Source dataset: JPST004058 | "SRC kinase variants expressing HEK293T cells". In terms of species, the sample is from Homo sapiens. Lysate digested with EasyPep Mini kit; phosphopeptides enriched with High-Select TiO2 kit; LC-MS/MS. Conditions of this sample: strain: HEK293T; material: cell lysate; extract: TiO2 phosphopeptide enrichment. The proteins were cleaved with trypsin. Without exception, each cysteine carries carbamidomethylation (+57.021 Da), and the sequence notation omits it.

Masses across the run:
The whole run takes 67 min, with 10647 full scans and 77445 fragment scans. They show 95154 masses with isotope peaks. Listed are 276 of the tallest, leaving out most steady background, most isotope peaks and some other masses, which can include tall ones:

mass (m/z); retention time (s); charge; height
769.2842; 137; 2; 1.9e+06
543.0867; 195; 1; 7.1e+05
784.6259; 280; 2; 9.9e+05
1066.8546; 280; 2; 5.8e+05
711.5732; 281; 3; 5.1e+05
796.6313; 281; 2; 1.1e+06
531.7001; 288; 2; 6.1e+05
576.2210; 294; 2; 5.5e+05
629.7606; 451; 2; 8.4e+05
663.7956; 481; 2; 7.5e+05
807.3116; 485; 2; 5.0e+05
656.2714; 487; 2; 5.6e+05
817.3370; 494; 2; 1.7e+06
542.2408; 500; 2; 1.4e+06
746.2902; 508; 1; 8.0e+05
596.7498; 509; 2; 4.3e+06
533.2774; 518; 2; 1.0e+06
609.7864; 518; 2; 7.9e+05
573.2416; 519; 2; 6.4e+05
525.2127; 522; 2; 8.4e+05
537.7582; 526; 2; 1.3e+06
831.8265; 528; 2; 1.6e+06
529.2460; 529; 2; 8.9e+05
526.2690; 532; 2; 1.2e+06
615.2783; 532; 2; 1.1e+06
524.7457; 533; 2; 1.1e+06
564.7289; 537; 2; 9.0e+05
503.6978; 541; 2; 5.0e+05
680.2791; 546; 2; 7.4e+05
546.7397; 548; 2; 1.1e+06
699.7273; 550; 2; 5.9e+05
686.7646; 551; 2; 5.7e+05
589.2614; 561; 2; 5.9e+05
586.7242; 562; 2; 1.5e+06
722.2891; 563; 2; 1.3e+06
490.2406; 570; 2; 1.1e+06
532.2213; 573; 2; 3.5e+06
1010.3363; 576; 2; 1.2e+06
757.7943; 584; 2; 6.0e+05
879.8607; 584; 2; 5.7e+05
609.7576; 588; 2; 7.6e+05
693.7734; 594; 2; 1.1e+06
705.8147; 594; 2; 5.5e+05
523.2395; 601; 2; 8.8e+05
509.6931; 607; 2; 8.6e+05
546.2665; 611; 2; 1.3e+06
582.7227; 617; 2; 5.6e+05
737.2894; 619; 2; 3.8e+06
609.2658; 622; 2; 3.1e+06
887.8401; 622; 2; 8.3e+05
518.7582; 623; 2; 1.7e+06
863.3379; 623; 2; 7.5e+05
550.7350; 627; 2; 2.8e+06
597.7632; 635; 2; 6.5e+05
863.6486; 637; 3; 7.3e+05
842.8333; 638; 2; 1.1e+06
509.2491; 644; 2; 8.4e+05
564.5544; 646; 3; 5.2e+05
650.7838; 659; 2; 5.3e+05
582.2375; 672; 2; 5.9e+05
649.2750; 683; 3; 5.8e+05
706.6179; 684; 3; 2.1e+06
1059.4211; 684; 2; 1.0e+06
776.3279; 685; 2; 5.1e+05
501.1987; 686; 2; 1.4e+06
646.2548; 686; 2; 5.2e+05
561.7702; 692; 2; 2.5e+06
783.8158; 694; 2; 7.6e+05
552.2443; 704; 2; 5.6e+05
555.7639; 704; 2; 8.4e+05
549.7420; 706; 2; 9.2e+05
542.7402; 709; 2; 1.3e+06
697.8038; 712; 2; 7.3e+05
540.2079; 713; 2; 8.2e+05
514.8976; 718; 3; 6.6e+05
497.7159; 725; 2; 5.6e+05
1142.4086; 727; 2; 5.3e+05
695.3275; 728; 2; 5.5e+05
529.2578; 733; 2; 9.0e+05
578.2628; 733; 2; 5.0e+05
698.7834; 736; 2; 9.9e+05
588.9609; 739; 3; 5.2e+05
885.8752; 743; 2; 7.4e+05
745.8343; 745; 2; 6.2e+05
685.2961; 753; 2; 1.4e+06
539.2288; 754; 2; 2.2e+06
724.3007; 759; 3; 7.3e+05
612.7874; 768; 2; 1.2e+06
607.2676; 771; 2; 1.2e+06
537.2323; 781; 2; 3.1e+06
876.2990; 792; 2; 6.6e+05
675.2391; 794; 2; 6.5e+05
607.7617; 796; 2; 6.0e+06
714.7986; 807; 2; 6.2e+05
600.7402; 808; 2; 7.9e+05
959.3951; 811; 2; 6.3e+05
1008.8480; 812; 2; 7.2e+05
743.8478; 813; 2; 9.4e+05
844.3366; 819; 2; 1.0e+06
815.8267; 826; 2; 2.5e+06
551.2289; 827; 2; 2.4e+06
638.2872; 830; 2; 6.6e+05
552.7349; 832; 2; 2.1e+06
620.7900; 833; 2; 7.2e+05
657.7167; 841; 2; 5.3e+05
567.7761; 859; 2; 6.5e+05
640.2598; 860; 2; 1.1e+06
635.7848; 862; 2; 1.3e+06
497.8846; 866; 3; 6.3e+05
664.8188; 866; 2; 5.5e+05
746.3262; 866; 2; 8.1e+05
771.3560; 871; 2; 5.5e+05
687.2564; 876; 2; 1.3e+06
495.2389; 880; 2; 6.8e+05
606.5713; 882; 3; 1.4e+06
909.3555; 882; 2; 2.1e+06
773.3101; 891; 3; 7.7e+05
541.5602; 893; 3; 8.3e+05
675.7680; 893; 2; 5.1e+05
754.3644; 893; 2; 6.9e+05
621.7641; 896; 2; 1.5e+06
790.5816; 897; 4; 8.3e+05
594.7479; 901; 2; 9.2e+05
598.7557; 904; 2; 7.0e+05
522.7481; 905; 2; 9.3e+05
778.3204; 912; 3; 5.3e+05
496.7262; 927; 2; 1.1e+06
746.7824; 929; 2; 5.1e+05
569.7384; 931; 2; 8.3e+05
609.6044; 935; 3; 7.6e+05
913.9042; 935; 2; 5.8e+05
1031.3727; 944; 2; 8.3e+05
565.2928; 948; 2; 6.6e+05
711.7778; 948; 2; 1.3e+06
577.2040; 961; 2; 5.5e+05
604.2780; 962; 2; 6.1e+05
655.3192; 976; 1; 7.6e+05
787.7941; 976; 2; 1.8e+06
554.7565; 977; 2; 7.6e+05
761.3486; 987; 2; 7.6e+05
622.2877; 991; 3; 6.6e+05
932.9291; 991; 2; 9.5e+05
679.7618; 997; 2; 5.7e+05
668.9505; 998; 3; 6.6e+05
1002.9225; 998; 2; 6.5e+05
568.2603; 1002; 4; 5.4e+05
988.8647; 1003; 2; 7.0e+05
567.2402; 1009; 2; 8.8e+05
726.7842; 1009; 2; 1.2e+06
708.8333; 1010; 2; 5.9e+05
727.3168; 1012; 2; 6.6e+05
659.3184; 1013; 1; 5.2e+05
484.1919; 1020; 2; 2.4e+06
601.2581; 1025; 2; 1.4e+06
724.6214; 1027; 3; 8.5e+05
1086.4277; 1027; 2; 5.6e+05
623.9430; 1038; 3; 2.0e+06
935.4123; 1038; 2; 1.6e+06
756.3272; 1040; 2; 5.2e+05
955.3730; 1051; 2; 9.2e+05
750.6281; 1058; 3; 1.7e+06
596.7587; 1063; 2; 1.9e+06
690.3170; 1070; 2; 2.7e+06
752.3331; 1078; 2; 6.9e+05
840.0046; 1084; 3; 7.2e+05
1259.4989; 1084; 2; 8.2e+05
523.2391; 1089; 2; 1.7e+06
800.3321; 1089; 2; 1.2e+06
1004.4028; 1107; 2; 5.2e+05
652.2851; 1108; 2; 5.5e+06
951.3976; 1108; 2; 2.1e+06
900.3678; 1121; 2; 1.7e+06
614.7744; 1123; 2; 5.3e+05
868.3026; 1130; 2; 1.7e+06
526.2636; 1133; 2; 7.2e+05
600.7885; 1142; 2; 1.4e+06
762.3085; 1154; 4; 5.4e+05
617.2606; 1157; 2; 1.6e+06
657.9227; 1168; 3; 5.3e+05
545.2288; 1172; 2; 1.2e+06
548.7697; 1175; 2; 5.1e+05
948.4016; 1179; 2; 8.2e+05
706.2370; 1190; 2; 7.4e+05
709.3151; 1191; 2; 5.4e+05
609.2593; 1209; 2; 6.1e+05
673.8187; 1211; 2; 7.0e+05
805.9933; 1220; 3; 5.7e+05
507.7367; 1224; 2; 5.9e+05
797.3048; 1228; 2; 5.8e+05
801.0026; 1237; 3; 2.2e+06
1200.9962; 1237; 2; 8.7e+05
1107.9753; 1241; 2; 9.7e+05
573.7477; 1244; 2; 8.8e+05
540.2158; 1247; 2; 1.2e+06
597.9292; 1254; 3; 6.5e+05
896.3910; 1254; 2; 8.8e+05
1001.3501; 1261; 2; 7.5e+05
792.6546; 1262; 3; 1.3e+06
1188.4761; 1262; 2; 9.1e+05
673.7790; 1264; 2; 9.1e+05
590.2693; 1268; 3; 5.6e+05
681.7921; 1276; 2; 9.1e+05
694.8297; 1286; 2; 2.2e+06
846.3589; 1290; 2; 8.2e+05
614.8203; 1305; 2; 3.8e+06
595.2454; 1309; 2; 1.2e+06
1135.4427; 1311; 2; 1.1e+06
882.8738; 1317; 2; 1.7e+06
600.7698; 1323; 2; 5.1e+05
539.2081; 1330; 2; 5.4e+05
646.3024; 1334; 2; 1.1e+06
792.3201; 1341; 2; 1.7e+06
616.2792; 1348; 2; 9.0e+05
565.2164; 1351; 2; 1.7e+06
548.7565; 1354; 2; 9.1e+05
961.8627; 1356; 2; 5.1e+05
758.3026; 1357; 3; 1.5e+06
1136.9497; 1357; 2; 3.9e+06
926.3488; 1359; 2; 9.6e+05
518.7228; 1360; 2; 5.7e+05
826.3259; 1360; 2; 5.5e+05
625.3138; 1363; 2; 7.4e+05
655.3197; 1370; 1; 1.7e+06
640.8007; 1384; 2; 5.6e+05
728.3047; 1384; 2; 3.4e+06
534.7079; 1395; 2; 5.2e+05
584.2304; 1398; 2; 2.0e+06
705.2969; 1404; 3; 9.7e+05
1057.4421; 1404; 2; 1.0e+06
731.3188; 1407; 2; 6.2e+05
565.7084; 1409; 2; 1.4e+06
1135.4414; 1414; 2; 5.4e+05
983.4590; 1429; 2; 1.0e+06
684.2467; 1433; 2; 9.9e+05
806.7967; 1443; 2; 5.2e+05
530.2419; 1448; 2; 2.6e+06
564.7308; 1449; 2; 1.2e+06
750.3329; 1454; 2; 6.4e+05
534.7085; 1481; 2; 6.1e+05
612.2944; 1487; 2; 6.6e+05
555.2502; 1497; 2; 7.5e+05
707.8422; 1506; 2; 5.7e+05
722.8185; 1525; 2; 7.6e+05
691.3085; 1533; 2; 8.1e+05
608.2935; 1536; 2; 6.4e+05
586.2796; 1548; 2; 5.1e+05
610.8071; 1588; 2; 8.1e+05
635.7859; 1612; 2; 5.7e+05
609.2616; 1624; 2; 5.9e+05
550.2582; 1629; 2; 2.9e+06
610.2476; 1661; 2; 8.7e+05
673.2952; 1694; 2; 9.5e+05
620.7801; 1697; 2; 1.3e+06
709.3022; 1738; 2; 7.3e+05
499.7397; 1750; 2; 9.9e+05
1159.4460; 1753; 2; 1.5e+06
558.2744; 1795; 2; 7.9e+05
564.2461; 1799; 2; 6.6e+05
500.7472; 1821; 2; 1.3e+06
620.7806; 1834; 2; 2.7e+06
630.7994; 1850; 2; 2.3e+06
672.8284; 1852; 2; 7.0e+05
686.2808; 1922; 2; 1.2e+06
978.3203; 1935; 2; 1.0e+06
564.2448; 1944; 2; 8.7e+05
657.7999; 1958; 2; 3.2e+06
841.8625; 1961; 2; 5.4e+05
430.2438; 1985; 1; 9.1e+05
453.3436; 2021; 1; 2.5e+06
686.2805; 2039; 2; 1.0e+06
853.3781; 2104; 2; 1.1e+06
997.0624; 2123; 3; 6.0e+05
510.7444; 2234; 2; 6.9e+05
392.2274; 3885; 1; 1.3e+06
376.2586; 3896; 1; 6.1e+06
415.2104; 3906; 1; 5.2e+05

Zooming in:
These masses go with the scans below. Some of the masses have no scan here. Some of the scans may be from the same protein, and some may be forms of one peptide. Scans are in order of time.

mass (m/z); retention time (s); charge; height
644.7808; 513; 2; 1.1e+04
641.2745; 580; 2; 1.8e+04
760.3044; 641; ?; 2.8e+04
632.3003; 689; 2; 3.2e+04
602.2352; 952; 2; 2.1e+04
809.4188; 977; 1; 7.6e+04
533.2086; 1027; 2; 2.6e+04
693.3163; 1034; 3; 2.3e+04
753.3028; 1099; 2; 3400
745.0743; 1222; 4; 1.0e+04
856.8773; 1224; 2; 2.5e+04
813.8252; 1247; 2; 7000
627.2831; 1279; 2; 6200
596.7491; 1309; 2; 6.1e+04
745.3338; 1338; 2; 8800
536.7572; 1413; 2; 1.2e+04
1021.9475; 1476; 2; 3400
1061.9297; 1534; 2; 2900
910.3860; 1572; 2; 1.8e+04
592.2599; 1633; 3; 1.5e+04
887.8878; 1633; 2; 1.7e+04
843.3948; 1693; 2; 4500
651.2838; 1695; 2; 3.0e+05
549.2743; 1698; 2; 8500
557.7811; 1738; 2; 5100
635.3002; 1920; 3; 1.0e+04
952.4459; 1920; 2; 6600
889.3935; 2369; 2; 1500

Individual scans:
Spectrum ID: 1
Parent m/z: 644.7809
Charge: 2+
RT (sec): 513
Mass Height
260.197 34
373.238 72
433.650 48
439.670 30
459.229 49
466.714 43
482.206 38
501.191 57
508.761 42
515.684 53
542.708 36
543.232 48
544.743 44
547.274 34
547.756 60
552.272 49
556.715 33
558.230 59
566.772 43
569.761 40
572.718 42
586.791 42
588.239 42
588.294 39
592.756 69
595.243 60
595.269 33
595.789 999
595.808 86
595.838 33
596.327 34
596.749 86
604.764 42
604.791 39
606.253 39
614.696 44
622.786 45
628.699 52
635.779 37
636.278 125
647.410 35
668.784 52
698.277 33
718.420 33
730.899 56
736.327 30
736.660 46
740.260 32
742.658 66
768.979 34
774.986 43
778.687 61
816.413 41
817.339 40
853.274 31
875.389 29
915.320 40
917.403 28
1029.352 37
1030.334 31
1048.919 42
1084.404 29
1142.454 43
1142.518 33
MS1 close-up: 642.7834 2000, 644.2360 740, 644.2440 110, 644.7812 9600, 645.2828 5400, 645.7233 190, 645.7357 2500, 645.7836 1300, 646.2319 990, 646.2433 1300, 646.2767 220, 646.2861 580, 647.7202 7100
Interpreted peaks:
mz,ion
260.197,y2
459.229,RSTN internal
508.761,y9-H3PO4^2
552.272,y10-H3PO4^2
592.756,y10-NH3^2
595.789,parent-H3PO4^2
635.779,parent-H2O^2
718.420,y6
816.413,y7-NH3
817.339,b8-H3PO4
915.320,b8
1142.454,b10
Possible identities: {"SSNS(ph)DRSTNLK": "85%", "SS(ph)NSDRSTNLK": "10%"}
Localization is not certain.
Protein: Scaffold attachment factor B1 (SAFB, Q15424)

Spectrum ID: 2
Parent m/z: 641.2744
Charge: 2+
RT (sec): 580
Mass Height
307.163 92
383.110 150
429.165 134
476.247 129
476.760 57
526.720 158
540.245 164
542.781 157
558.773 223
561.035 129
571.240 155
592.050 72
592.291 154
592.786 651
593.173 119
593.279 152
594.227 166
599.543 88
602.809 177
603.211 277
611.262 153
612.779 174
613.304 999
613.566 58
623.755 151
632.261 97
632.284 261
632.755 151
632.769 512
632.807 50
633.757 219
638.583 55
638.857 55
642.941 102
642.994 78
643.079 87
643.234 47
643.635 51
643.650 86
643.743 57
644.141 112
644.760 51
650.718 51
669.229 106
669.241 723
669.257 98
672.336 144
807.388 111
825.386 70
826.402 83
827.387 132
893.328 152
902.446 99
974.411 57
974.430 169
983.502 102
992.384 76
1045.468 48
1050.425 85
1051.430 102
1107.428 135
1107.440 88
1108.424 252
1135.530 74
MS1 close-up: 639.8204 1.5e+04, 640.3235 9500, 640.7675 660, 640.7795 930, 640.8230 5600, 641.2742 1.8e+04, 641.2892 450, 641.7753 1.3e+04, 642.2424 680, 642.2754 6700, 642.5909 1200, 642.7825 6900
Interpreted peaks:
mz,ion
429.165,a3
476.247,y4
592.291,parent-H3PO4^2
593.173,Y(ph)PDH internal
613.304,y5
632.755,parent-NH3^2
669.241,b5
825.386,y7
893.328,b7
1107.428,b9
Possible identities: {"GRY(ph)PDHSVDR": "99%"}
Protein: Scaffold attachment factor B1 (SAFB, Q15424)

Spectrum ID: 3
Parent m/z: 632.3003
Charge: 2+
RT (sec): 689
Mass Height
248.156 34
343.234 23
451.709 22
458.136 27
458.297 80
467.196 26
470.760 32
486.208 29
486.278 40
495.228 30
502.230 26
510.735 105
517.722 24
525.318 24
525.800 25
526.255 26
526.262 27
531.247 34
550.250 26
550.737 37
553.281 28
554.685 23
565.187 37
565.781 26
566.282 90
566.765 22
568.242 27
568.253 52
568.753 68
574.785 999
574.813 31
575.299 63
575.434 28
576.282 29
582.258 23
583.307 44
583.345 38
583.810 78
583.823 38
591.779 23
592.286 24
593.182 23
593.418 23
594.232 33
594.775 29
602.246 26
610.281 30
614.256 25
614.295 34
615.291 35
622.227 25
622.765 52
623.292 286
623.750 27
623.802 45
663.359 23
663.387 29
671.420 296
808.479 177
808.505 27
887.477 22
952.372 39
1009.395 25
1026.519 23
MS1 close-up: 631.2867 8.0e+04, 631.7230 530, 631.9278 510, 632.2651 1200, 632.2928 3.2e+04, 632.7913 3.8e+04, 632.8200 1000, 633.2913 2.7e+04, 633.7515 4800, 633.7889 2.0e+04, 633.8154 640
Interpreted peaks:
mz,ion
343.234,y3-H2O
458.297,y4
526.255,y8^2
550.737,b9-NH3^2
565.781,y9-H2O^2
574.785,y9^2
583.307,parent-H3PO4^2
623.292,parent-H2O^2
671.420,y6
808.479,y7
Possible identities: {"DPY(ph)HGRPLTK": "99%"}
Protein: Procollagen galactosyltransferase 1 (COLGALT1, Q8NBJ5)

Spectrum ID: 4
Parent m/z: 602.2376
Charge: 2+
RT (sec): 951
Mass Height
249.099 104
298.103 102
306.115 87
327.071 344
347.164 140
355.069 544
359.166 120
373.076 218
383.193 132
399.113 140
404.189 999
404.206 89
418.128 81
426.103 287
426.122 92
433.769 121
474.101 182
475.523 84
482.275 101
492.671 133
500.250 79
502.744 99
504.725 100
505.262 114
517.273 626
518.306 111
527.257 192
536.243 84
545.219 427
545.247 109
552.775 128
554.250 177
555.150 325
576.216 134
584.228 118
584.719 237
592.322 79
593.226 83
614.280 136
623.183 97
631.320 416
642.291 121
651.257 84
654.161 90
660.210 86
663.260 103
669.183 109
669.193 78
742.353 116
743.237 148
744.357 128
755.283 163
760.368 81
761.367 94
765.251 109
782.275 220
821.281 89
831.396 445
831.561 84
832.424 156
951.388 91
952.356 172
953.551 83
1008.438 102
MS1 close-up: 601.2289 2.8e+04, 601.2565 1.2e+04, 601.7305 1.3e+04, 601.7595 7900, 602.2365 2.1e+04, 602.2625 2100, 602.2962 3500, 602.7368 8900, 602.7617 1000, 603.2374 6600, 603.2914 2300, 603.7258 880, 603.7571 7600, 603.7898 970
Interpreted peaks:
mz,ion
347.164,y3
355.069,b2-H2O
373.076,b2
404.189,y4
426.103,b3-H2O
500.250,y5-NH3
517.273,y5
555.150,b4-H2O
593.226,parent-H2O^2
614.280,y6-NH3
631.320,y6
669.193,b5-H2O
742.353,y7-H2O
760.368,y7
782.275,b6-H2O
831.396,y8
Possible identities: {"EY(ph)AENIGDGR": "99%"}
Protein: Beta-catenin-like protein 1 (CTNNBL1, Q8WYA6)

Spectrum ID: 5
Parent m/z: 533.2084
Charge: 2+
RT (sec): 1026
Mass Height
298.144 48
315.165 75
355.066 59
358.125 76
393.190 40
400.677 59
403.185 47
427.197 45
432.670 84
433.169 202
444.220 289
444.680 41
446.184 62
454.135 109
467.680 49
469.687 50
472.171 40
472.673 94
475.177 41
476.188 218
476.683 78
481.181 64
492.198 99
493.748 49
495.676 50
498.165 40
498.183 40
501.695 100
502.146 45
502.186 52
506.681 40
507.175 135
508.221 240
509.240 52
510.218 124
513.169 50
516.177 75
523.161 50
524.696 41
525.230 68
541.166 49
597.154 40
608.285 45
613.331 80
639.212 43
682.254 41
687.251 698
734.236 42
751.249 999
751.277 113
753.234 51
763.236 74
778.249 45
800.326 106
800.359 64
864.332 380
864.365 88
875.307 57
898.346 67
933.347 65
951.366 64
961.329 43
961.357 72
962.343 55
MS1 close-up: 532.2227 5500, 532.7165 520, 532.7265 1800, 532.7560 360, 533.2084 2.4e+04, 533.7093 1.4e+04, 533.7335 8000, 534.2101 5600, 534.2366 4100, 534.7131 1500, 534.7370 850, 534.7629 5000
Interpreted peaks:
mz,ion
298.144,b3-NH3
315.165,b3
393.190,y3
432.670,y6^2
444.220,y4-CH4SO
467.680,y7-NH3^2
476.188,y7^2
508.221,y4
524.696,parent-NH3^2
541.166,b4-NH3
687.251,y5-CH4SO
751.249,y5
864.332,y6
933.347,y7-H2O
951.366,y7
Possible identities: {"NSLY(ph)DM(ox)AR": "99%"}
Protein: RNA-binding protein 4 (RBM4, Q9BWF3) (or a close relative)

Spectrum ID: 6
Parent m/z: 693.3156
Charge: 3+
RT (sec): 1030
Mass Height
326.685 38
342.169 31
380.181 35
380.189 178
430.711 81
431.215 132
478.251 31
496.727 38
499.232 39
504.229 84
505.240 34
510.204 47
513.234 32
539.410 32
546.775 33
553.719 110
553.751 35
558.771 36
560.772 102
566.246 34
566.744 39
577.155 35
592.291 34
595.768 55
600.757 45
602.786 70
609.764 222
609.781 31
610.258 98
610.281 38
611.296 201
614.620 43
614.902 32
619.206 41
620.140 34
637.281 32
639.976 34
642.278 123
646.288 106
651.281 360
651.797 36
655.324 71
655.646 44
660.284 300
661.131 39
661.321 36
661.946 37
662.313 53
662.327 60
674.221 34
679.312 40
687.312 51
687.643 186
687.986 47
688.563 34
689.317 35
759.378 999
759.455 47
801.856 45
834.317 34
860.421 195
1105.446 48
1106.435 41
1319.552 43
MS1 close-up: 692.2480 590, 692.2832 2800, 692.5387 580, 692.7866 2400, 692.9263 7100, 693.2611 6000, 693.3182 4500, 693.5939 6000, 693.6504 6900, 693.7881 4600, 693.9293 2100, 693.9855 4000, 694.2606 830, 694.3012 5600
Interpreted peaks:
mz,ion
380.189,y7^2
430.711,y8^2
478.251,y9-H2O^2
504.229,b10-H3PO4^2
560.772,b11-H3PO4^2
600.757,b11-H2O^2
609.764,b11^2
611.296,b12-H3PO4^2
651.281,b12-H2O^2
660.284,b12^2
662.327,y6
679.312,y13-NH3^2
687.312,parent-H2O^3
687.643,parent-NH3^3
759.378,y7
860.421,y8
1105.446,b10
1319.552,b12
Possible identities: {"S(ph)PPREGSQGELTPANSQSR": "50%", "SPPREGS(ph)QGELTPANSQSR": "10%"}
Localization is not certain.
Protein: COP9 signalosome complex subunit 1 (GPS1, Q13098), if the peptide is right

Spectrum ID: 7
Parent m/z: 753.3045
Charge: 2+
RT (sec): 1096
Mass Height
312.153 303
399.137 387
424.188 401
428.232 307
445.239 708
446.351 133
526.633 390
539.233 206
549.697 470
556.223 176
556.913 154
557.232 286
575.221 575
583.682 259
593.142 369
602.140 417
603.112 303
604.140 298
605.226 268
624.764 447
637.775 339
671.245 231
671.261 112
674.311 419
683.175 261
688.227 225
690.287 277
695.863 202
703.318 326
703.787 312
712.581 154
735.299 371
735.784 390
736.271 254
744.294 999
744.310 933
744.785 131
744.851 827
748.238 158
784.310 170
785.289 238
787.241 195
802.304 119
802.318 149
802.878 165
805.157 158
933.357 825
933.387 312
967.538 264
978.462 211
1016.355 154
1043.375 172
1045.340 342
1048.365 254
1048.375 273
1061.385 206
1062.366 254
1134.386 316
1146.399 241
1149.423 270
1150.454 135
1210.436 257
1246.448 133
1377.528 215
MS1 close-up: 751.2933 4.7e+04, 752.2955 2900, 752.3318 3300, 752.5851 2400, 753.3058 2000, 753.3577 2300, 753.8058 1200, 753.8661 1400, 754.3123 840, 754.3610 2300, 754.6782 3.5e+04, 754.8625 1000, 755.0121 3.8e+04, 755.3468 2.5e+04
Interpreted peaks:
mz,ion
445.239,y4
556.223,b5-NH3
575.221,y9^2
624.764,y10^2
671.245,y5-NH3
744.294,parent-H2O^2
744.785,parent-NH3^2
784.310,y6-H2O
785.289,y6-NH3
802.318,y6
933.357,y7
1048.375,y8
1061.385,b8
1149.423,y9
1377.528,y11
Possible identities: {"QEVTDMNY(ph)PSNK": "99%"}
Protein: NAD-dependent protein deacetylase sirtuin-1 (SIRT1, Q96EB6)

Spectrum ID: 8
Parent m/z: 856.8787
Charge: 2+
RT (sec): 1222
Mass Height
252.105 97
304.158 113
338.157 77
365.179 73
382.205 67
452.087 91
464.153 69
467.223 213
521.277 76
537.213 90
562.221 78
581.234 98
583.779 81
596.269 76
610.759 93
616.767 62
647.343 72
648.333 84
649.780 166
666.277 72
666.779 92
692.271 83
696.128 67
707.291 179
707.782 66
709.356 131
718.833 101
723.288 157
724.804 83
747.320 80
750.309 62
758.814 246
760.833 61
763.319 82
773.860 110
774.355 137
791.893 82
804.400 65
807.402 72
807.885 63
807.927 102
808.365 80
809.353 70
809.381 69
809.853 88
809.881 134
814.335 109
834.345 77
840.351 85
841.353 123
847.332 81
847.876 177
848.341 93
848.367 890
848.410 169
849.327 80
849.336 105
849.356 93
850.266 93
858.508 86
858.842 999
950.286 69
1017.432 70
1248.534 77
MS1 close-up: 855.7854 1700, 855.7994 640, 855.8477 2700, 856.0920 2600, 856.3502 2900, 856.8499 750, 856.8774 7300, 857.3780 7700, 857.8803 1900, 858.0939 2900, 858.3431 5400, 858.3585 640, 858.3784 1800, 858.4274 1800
Interpreted peaks:
mz,ion
304.158,y2
365.179,b4-NH3
382.205,b4
467.223,y3
596.269,y4
666.277,y9^2
666.779,y9^2 13C
709.356,y5
723.288,y10^2
750.309,y11-NH3^2
758.814,y11^2
807.885,parent-H3PO4^2
808.365,y12^2
847.876,parent-H2O^2
848.367,parent-NH3^2
Possible identities: {"PVANHQY(ph)NIEYER": "99%"}
Protein: General transcription factor IIF subunit 2 (GTF2F2, P13984)

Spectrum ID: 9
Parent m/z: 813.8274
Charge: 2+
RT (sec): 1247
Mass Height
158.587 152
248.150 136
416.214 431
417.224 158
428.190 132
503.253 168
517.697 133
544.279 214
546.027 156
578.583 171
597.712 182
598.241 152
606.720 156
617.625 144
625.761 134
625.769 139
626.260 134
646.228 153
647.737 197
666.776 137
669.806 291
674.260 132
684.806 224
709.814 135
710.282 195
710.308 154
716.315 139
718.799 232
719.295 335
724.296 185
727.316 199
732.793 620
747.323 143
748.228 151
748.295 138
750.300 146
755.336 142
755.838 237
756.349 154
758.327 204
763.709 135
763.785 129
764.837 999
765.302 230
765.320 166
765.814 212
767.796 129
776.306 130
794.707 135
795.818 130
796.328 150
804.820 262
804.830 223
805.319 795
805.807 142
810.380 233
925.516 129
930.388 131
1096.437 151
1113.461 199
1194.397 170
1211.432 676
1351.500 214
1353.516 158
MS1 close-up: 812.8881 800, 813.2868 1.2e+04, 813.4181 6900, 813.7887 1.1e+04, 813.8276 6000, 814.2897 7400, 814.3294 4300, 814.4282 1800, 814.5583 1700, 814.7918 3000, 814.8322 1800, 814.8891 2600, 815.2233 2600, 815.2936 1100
Interpreted peaks:
mz,ion
416.214,y5
544.279,y6
597.712,b10-NH3^2
646.228,b11-NH3^2
674.260,b12-H2O^2
719.295,b7-H3PO4
727.316,b14-H3PO4^2
732.793,b13^2
764.837,parent-H3PO4^2
767.796,b14-NH3^2
776.306,b14^2
804.820,parent-H2O^2
805.319,parent-NH3^2
810.380,y8
1113.461,b10-H3PO4
1194.397,b10-NH3
1211.432,b10
1351.500,y13
Possible identities: {"QFSTAS(ph)DHEQPGVSG": "45%", "QFST(ph)ASDHEQPGVSG": "25%", "QFS(ph)TASDHEQPGVSG": "20%"}
Localization is not certain.
Protein: TBC1 domain family member 9B (TBC1D9B, Q66K14)

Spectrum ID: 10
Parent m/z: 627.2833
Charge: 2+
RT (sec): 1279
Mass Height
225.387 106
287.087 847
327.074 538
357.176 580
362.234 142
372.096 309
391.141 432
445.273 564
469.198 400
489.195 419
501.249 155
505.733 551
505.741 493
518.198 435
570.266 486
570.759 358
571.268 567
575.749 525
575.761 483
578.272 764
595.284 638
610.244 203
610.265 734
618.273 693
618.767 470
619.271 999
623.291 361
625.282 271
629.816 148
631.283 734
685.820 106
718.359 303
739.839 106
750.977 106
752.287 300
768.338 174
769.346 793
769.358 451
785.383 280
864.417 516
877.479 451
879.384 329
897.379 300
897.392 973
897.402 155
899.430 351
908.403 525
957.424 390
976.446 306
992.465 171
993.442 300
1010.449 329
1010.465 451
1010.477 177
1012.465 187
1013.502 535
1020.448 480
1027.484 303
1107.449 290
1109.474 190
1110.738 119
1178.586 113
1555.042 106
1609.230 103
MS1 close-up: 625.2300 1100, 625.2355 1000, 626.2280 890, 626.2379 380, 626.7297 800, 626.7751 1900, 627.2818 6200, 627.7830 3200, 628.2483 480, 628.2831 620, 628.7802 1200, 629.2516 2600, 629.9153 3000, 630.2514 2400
Interpreted peaks:
mz,ion
357.176,b3
469.198,b4-NH3
505.741,y7^2
518.198,y3
570.266,y8^2
618.273,parent-H2O^2
618.767,parent-NH3^2
631.283,y4
718.359,b6-H2O
768.338,y5
864.417,b7
879.384,y6-H2O
897.392,y6
992.465,y7-H2O
993.442,y7-NH3
1010.465,y7
1107.449,b8
Possible identities: {"NELEHLQY(ph)K": "99%"}
Protein: BBSome complex member BBS7 (BBS7, Q8IWZ6)

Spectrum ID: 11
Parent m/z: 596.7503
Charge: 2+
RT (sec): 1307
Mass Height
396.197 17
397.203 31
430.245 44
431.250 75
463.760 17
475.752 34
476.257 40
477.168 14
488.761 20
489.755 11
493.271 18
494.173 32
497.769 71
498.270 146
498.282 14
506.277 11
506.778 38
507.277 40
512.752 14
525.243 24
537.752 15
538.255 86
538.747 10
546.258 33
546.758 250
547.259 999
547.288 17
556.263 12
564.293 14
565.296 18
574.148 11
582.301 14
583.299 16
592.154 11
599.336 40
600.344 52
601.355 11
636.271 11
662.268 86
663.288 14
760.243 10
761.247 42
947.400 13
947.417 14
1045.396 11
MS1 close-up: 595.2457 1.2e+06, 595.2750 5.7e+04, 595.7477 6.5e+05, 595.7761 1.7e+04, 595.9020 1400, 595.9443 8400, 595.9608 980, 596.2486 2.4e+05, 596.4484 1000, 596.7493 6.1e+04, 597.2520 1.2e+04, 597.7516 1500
Interpreted peaks:
mz,ion
547.259,y4
663.288,b7-H3PO4
761.247,b7
Possible identities: {"AS(ph)AAHQDWAR": "60%"}
Protein: Fibronectin type III domain-containing protein 11 (FNDC11, Q9BVV2), if the peptide is right

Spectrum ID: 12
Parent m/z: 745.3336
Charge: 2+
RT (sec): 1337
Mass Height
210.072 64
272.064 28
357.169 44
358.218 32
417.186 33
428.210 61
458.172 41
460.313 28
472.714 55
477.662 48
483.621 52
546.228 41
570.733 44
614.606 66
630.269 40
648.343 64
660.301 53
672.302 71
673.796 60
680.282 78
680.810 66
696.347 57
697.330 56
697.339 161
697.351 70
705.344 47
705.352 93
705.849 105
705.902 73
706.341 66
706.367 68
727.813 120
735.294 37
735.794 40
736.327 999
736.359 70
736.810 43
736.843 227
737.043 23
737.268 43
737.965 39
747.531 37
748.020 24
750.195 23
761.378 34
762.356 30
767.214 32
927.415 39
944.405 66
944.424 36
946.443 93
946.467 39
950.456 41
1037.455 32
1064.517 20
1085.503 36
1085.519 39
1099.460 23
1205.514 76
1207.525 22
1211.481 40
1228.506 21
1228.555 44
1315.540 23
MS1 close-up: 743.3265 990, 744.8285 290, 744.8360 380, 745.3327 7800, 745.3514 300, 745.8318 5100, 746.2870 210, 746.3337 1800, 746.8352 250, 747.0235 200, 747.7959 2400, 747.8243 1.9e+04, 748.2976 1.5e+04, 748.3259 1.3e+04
Interpreted peaks:
mz,ion
417.186,b3
472.714,y7^2
546.228,b4
672.302,y10-NH3^2
680.810,y10^2
696.347,parent-H3PO4^2
736.327,parent-H2O^2
736.810,parent-NH3^2
927.415,y7-NH3
944.424,y7
1211.481,b9-NH3
1228.506,b9
1315.540,b10
Possible identities: {"ERMEPTY(ph)QLSR": "95%"}
Protein: Syntaxin-binding protein 2 (STXBP2, Q15833)

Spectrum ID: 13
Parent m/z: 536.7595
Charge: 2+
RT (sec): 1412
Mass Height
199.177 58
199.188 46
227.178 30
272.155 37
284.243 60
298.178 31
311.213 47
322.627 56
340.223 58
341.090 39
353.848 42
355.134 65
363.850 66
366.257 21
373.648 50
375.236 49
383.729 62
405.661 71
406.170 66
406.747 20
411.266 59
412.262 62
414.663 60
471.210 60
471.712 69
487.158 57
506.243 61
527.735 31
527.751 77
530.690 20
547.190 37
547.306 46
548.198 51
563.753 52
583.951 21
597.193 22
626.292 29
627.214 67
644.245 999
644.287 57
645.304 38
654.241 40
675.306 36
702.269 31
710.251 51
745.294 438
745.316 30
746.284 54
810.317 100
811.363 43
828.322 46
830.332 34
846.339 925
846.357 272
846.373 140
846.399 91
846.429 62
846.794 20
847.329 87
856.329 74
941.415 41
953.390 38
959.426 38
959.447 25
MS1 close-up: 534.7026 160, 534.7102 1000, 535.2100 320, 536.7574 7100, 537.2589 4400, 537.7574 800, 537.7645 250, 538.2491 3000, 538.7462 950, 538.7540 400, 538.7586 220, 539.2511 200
Interpreted peaks:
mz,ion
227.178,b2
322.627,y4^2
341.090,PY(ph) internal
411.266,b4-H2O
414.663,y6-H2O^2
471.210,y7-H2O^2
471.712,y7-H2O^2 13C
527.751,parent-H2O^2
547.190,y3
627.214,y4-NH3
644.245,y4
745.294,y5
828.322,y6-H2O
846.339,y6
941.415,y7-H2O
959.426,y7
Possible identities: {"LLTTPY(ph)ER": "99%"}
Protein: Decapping and exoribonuclease protein (DXO, O77932)

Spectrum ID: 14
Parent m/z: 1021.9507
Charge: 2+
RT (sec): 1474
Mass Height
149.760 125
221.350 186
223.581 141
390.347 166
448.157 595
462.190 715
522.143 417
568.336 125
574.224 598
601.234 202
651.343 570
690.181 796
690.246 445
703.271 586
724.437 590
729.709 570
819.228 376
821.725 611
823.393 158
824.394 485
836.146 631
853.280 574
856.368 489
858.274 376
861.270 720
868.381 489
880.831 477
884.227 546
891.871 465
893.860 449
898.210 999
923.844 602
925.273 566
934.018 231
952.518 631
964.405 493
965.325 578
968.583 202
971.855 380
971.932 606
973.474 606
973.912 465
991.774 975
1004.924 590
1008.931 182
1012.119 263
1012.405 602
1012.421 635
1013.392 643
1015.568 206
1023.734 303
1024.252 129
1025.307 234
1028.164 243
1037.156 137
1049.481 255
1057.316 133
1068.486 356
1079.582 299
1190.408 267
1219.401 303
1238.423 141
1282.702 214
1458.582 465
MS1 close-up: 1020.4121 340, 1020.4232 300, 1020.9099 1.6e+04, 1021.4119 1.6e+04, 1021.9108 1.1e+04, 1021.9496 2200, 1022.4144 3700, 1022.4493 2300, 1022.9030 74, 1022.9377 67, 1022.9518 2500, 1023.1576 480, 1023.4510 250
Interpreted peaks:
mz,ion
462.190,b4
568.336,y5
724.437,y6
1079.582,y9
1190.408,b10
Possible identities: {"FQGEY(ph)GSDPEERPPNLK": "45%", "FQGEYGS(ph)DPEERPPNLK": "45%"}
Localization is not certain.
Protein: U3 small nucleolar RNA-associated protein 25 homolog (UTP25, Q68CQ4)

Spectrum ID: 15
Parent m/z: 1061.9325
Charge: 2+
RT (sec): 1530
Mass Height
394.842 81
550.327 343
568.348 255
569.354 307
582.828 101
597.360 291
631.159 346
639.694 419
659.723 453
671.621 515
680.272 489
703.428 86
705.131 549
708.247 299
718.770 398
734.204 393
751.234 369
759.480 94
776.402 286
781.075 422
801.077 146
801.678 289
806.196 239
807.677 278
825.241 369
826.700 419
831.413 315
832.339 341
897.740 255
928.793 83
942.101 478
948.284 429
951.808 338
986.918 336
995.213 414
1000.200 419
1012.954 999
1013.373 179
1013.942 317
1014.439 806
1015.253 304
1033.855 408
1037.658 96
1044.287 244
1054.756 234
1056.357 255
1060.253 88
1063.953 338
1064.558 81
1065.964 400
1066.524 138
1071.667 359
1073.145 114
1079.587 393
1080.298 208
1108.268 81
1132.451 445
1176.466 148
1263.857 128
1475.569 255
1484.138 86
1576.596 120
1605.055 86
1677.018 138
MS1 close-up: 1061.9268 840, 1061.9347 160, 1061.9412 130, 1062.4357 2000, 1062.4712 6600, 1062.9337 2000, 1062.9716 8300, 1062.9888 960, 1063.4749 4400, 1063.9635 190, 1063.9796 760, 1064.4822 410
Interpreted peaks:
mz,ion
568.348,y5
1012.954,parent-H3PO4^2
1044.287,b8
1079.587,y9
Possible identities: {"FQGEY(ph)GS(ph)DPEERPPNLK": "60%"}
Protein: U3 small nucleolar RNA-associated protein 25 homolog (UTP25, Q68CQ4), if the peptide is right

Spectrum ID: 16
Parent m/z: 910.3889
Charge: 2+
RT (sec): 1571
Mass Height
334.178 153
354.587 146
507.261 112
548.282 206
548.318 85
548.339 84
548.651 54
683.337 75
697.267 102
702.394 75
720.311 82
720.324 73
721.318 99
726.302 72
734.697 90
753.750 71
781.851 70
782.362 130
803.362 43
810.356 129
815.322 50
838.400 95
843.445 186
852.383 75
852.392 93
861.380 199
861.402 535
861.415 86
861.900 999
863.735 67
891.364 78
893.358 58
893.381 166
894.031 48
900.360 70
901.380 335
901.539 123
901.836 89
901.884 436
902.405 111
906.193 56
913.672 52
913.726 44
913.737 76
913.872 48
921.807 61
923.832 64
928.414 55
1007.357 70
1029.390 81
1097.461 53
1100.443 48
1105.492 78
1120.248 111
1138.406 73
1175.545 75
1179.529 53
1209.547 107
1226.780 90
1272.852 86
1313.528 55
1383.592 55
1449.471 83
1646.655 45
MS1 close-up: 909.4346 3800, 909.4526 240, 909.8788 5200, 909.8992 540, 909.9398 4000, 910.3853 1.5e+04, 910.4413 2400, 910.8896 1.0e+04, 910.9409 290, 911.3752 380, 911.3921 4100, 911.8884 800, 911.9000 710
Interpreted peaks:
mz,ion
548.282,y4
697.267,y5-H2O
720.311,y12-NH3^2
720.324,b6
861.402,parent-H3PO4^2
861.900,parent-H3PO4^2 13C
901.380,parent-H2O^2
901.884,parent-NH3^2
928.414,y7
1100.443,y9
1105.492,b10
Possible identities: {"EYAENIGDGRS(ph)PEFR": "90%"}
Protein: Beta-catenin-like protein 1 (CTNNBL1, Q8WYA6)

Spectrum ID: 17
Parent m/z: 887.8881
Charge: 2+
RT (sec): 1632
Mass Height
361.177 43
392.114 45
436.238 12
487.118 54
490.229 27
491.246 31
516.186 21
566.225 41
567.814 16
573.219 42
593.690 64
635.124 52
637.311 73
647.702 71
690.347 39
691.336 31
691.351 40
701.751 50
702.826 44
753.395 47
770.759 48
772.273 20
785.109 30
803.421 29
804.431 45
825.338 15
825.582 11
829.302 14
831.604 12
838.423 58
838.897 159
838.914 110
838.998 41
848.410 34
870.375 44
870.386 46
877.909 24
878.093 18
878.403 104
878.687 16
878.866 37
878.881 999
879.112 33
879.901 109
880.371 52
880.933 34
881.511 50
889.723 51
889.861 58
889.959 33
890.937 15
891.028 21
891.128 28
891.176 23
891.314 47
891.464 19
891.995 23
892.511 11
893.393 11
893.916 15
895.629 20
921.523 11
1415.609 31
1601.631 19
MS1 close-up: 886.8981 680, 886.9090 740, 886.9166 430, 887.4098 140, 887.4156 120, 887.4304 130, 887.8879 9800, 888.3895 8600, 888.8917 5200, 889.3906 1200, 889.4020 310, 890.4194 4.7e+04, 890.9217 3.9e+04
Interpreted peaks:
mz,ion
361.177,y3
490.229,y4
573.219,b5
637.311,y10^2
690.347,y6
803.421,y7
838.897,parent-H3PO4^2
878.881,parent-H2O^2
Possible identities: {"EQDEAY(ph)RLSLEADR": "90%"}
Protein: FAS-associated factor 1 (FAF1, Q9UNN5)

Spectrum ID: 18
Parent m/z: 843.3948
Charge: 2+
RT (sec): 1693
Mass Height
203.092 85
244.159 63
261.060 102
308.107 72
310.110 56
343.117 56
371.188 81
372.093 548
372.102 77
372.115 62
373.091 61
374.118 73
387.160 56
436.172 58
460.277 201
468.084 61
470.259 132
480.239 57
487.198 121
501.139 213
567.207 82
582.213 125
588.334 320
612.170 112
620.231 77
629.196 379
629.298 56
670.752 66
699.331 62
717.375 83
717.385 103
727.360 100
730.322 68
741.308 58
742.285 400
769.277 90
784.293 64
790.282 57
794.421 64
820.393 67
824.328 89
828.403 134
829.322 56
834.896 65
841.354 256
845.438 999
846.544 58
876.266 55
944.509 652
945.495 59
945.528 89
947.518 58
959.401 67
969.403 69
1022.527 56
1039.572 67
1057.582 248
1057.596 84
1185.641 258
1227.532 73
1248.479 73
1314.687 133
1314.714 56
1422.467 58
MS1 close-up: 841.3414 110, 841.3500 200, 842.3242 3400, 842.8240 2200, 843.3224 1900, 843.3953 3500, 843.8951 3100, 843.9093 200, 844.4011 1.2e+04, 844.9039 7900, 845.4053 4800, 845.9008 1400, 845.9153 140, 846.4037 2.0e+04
Interpreted peaks:
mz,ion
372.093,b2
460.277,y4
470.259,EQLV internal
501.139,b3
588.334,y5
612.170,b4-NH3
629.196,b4
717.375,y6
742.285,b5
824.328,b6-NH3
828.403,y7-NH3
834.896,parent-NH3^2
841.354,b6
845.438,y7
944.509,y8
969.403,b7
1039.572,y9-H2O
1057.582,y9
1185.641,y10
1314.687,y11
Possible identities: {"Y(ph)QEQLVQEQELAK": "99%"}
Protein: Condensin-2 complex subunit D3 (NCAPD3, P42695)

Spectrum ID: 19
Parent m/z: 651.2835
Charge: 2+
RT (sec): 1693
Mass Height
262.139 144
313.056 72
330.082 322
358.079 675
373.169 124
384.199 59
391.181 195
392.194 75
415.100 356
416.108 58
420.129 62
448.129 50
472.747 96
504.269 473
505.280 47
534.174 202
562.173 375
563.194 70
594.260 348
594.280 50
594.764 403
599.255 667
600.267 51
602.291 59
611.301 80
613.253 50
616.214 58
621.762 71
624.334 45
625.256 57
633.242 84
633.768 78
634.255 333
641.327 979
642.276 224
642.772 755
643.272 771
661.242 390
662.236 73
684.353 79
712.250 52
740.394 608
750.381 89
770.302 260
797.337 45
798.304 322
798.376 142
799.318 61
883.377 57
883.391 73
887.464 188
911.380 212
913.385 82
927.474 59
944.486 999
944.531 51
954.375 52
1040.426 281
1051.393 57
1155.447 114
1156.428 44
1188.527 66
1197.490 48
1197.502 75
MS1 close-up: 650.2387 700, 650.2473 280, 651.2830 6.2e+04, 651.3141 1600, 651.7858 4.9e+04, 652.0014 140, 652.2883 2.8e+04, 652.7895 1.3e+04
Interpreted peaks:
mz,ion
262.139,y2
330.082,a2
358.079,b2
373.169,y3-H2O
391.181,y3
415.100,b3
448.129,Y(ph)GF internal
472.747,y8^2
504.269,y4
534.174,a4
562.173,b4
594.260,y9^2
594.764,y9^2 13C
602.291,parent-H3PO4^2
633.242,a5
641.327,y5
642.276,parent-H2O^2
642.772,parent-NH3^2
643.272,parent-NH3^2 13C
661.242,b5
740.394,y6
770.302,a6
798.304,b6
883.391,a7
887.464,y7
911.380,b7
927.474,y8-NH3
944.486,y8
1040.426,b8
1155.447,b9
Possible identities: {"NY(ph)GFVHIEDK": "99%"}
Protein: RNA-binding protein 4 (RBM4, Q9BWF3) (or a close relative)

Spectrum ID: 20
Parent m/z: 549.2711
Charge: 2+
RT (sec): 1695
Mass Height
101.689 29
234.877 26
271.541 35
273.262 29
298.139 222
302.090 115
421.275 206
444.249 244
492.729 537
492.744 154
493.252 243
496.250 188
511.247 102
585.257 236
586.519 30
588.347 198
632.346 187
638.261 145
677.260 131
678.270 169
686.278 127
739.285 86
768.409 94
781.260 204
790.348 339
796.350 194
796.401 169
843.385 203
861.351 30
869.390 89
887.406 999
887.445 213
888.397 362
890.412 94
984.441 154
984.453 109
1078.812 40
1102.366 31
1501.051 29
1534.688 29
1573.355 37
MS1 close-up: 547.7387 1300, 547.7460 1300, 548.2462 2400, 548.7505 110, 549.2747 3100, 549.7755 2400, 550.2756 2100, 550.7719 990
Interpreted peaks:
mz,ion
421.275,b4
492.729,y8^2
677.260,y5
790.348,y6
869.390,y7-H2O
887.406,y7
984.453,y8
Possible identities: {"LPPITY(ph)TGR": "90%"}
Protein: Early growth response protein 1 (EGR1, P18146)

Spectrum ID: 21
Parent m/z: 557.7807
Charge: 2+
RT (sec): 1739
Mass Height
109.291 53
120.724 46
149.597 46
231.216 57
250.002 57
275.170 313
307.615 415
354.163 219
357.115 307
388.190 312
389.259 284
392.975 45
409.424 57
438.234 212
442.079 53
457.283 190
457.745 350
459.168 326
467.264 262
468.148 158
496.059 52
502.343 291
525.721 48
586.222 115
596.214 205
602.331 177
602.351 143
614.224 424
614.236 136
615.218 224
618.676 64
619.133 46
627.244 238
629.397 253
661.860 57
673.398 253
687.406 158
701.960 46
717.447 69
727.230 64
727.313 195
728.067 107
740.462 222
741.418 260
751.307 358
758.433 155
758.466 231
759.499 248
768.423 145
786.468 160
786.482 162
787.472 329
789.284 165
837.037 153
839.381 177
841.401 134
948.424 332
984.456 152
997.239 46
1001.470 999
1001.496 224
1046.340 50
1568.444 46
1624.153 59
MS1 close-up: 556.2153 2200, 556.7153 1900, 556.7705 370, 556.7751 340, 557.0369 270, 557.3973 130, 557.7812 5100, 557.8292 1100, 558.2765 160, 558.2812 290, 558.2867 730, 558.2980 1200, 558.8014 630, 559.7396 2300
Interpreted peaks:
mz,ion
275.170,y2
357.115,b2
468.148,b3-H2O
586.222,a4
596.214,b4-H2O
614.224,b4
629.397,y5
727.313,b5
741.418,y6-NH3
758.433,y6
984.456,y7-NH3
1001.470,y7
Possible identities: {"LY(ph)EQLLQK": "99%"}
Protein: Phospholipase DDHD1 (DDHD1, Q8NEL9)

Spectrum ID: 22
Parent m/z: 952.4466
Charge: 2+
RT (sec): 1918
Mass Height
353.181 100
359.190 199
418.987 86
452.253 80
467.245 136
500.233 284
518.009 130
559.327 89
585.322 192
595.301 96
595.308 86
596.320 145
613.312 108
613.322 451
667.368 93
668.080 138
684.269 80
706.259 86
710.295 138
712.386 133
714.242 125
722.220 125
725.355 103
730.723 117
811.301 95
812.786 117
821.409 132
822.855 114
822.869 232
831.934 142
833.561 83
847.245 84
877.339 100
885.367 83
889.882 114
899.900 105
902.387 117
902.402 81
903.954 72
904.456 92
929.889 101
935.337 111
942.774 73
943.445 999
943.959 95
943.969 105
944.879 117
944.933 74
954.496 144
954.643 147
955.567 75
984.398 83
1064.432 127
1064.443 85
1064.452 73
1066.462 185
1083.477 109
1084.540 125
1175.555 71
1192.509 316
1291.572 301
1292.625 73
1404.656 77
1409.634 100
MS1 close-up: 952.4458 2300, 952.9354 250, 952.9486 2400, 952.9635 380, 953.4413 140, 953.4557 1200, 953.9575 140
Interpreted peaks:
mz,ion
353.181,b3-H2O
359.190,y3
500.233,b4
585.322,a5
595.308,b5-H2O
613.322,b5
712.386,b6
821.409,y7
822.869,y13-NH3^2
943.445,parent-H2O^2
1064.443,y8
1066.462,b8-NH3
1083.477,b8
1192.509,y9
1291.572,y10
1404.656,y11
Possible identities: {"ELQELVQY(ph)PVEHPDK": "90%"}
Protein: Transitional endoplasmic reticulum ATPase (VCP, P55072)

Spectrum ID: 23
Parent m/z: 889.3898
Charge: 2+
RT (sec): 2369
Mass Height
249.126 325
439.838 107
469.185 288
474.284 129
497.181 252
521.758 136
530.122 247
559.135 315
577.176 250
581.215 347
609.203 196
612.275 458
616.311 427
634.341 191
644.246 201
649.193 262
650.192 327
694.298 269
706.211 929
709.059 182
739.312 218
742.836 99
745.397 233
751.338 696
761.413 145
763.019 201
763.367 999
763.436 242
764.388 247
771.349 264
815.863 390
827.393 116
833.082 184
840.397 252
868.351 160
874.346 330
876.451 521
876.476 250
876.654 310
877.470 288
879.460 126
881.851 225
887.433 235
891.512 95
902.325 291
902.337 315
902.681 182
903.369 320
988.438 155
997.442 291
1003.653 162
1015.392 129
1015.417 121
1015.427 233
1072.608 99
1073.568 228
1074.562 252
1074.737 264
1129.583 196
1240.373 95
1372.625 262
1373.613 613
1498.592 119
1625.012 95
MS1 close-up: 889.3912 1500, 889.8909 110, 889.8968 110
Interpreted peaks:
mz,ion
249.126,a2
497.181,Y(ph)GPV internal
616.311,y5-H2O
649.193,b4
706.211,b5
751.338,y12^2
763.367,y6
815.863,y13^2
840.397,parent-H3PO4^2
876.451,y7
902.337,b7
1015.417,b8
1129.583,y10
1372.625,y11
Possible identities: {"FEEY(ph)GPVIECDIVK": "99%"}
Protein: RNA-binding protein 4 (RBM4, Q9BWF3) (or a close relative)

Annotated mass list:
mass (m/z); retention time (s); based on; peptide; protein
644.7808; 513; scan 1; SSNS(ph)DRSTNLK (site uncertain); SAFB
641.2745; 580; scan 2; GRY(ph)PDHSVDR; SAFB
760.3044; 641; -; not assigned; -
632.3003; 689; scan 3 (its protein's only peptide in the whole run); DPY(ph)HGRPLTK; COLGALT1 (rests on one peptide)
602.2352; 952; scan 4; EY(ph)AENIGDGR; CTNNBL1
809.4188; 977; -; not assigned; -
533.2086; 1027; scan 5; NSLY(ph)DM(ox)AR; RBM4 (or a close relative)
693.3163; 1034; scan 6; S(ph)PPREGSQGELTPANSQSR (uncertain); GPS1, if the peptide is right
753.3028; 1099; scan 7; QEVTDMNY(ph)PSNK; SIRT1
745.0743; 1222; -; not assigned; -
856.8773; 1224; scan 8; PVANHQY(ph)NIEYER; GTF2F2
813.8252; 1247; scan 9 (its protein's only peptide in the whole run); QFSTAS(ph)DHEQPGVSG (site uncertain); TBC1D9B (rests on one peptide)
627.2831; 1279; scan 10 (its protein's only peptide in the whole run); NELEHLQY(ph)K; BBS7 (rests on one peptide)
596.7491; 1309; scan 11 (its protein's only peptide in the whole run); AS(ph)AAHQDWAR (uncertain); FNDC11, if the peptide is right (rests on one peptide)
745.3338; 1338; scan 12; ERMEPTY(ph)QLSR; STXBP2
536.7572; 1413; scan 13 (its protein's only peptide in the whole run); LLTTPY(ph)ER; DXO (rests on one peptide)
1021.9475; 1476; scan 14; FQGEY(ph)GSDPEERPPNLK (site uncertain); UTP25
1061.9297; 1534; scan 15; FQGEY(ph)GS(ph)DPEERPPNLK (uncertain); UTP25, if the peptide is right
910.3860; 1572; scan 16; EYAENIGDGRS(ph)PEFR; CTNNBL1
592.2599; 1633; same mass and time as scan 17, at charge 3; EQDEAY(ph)RLSLEADR; FAF1
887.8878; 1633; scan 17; EQDEAY(ph)RLSLEADR; FAF1
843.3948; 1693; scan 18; Y(ph)QEQLVQEQELAK; NCAPD3
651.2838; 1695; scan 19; NY(ph)GFVHIEDK; RBM4 (or a close relative)
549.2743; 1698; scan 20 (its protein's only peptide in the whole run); LPPITY(ph)TGR; EGR1 (rests on one peptide)
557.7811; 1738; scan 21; LY(ph)EQLLQK; DDHD1
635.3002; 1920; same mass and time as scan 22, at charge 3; ELQELVQY(ph)PVEHPDK; VCP
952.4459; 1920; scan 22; ELQELVQY(ph)PVEHPDK; VCP
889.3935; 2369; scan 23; FEEY(ph)GPVIECDIVK; RBM4 (or a close relative)

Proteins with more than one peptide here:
- Scans 1 and 2: 2 peptides of Scaffold attachment factor B1 (SAFB, Q15424). These scans cover residues 504-514 and 755-764 of its 915 residues.
- Scans 4 and 16: 2 peptides of Beta-catenin-like protein 1 (CTNNBL1, Q8WYA6). These scans cover residues 535-549 of its 563 residues.
- Scans 5, 19 and 23: 3 peptides of RNA-binding protein 4 (RBM4, Q9BWF3). These scans cover residues 36-45, 98-111 and 342-349 of its 364 residues. Each could also come from a close relative.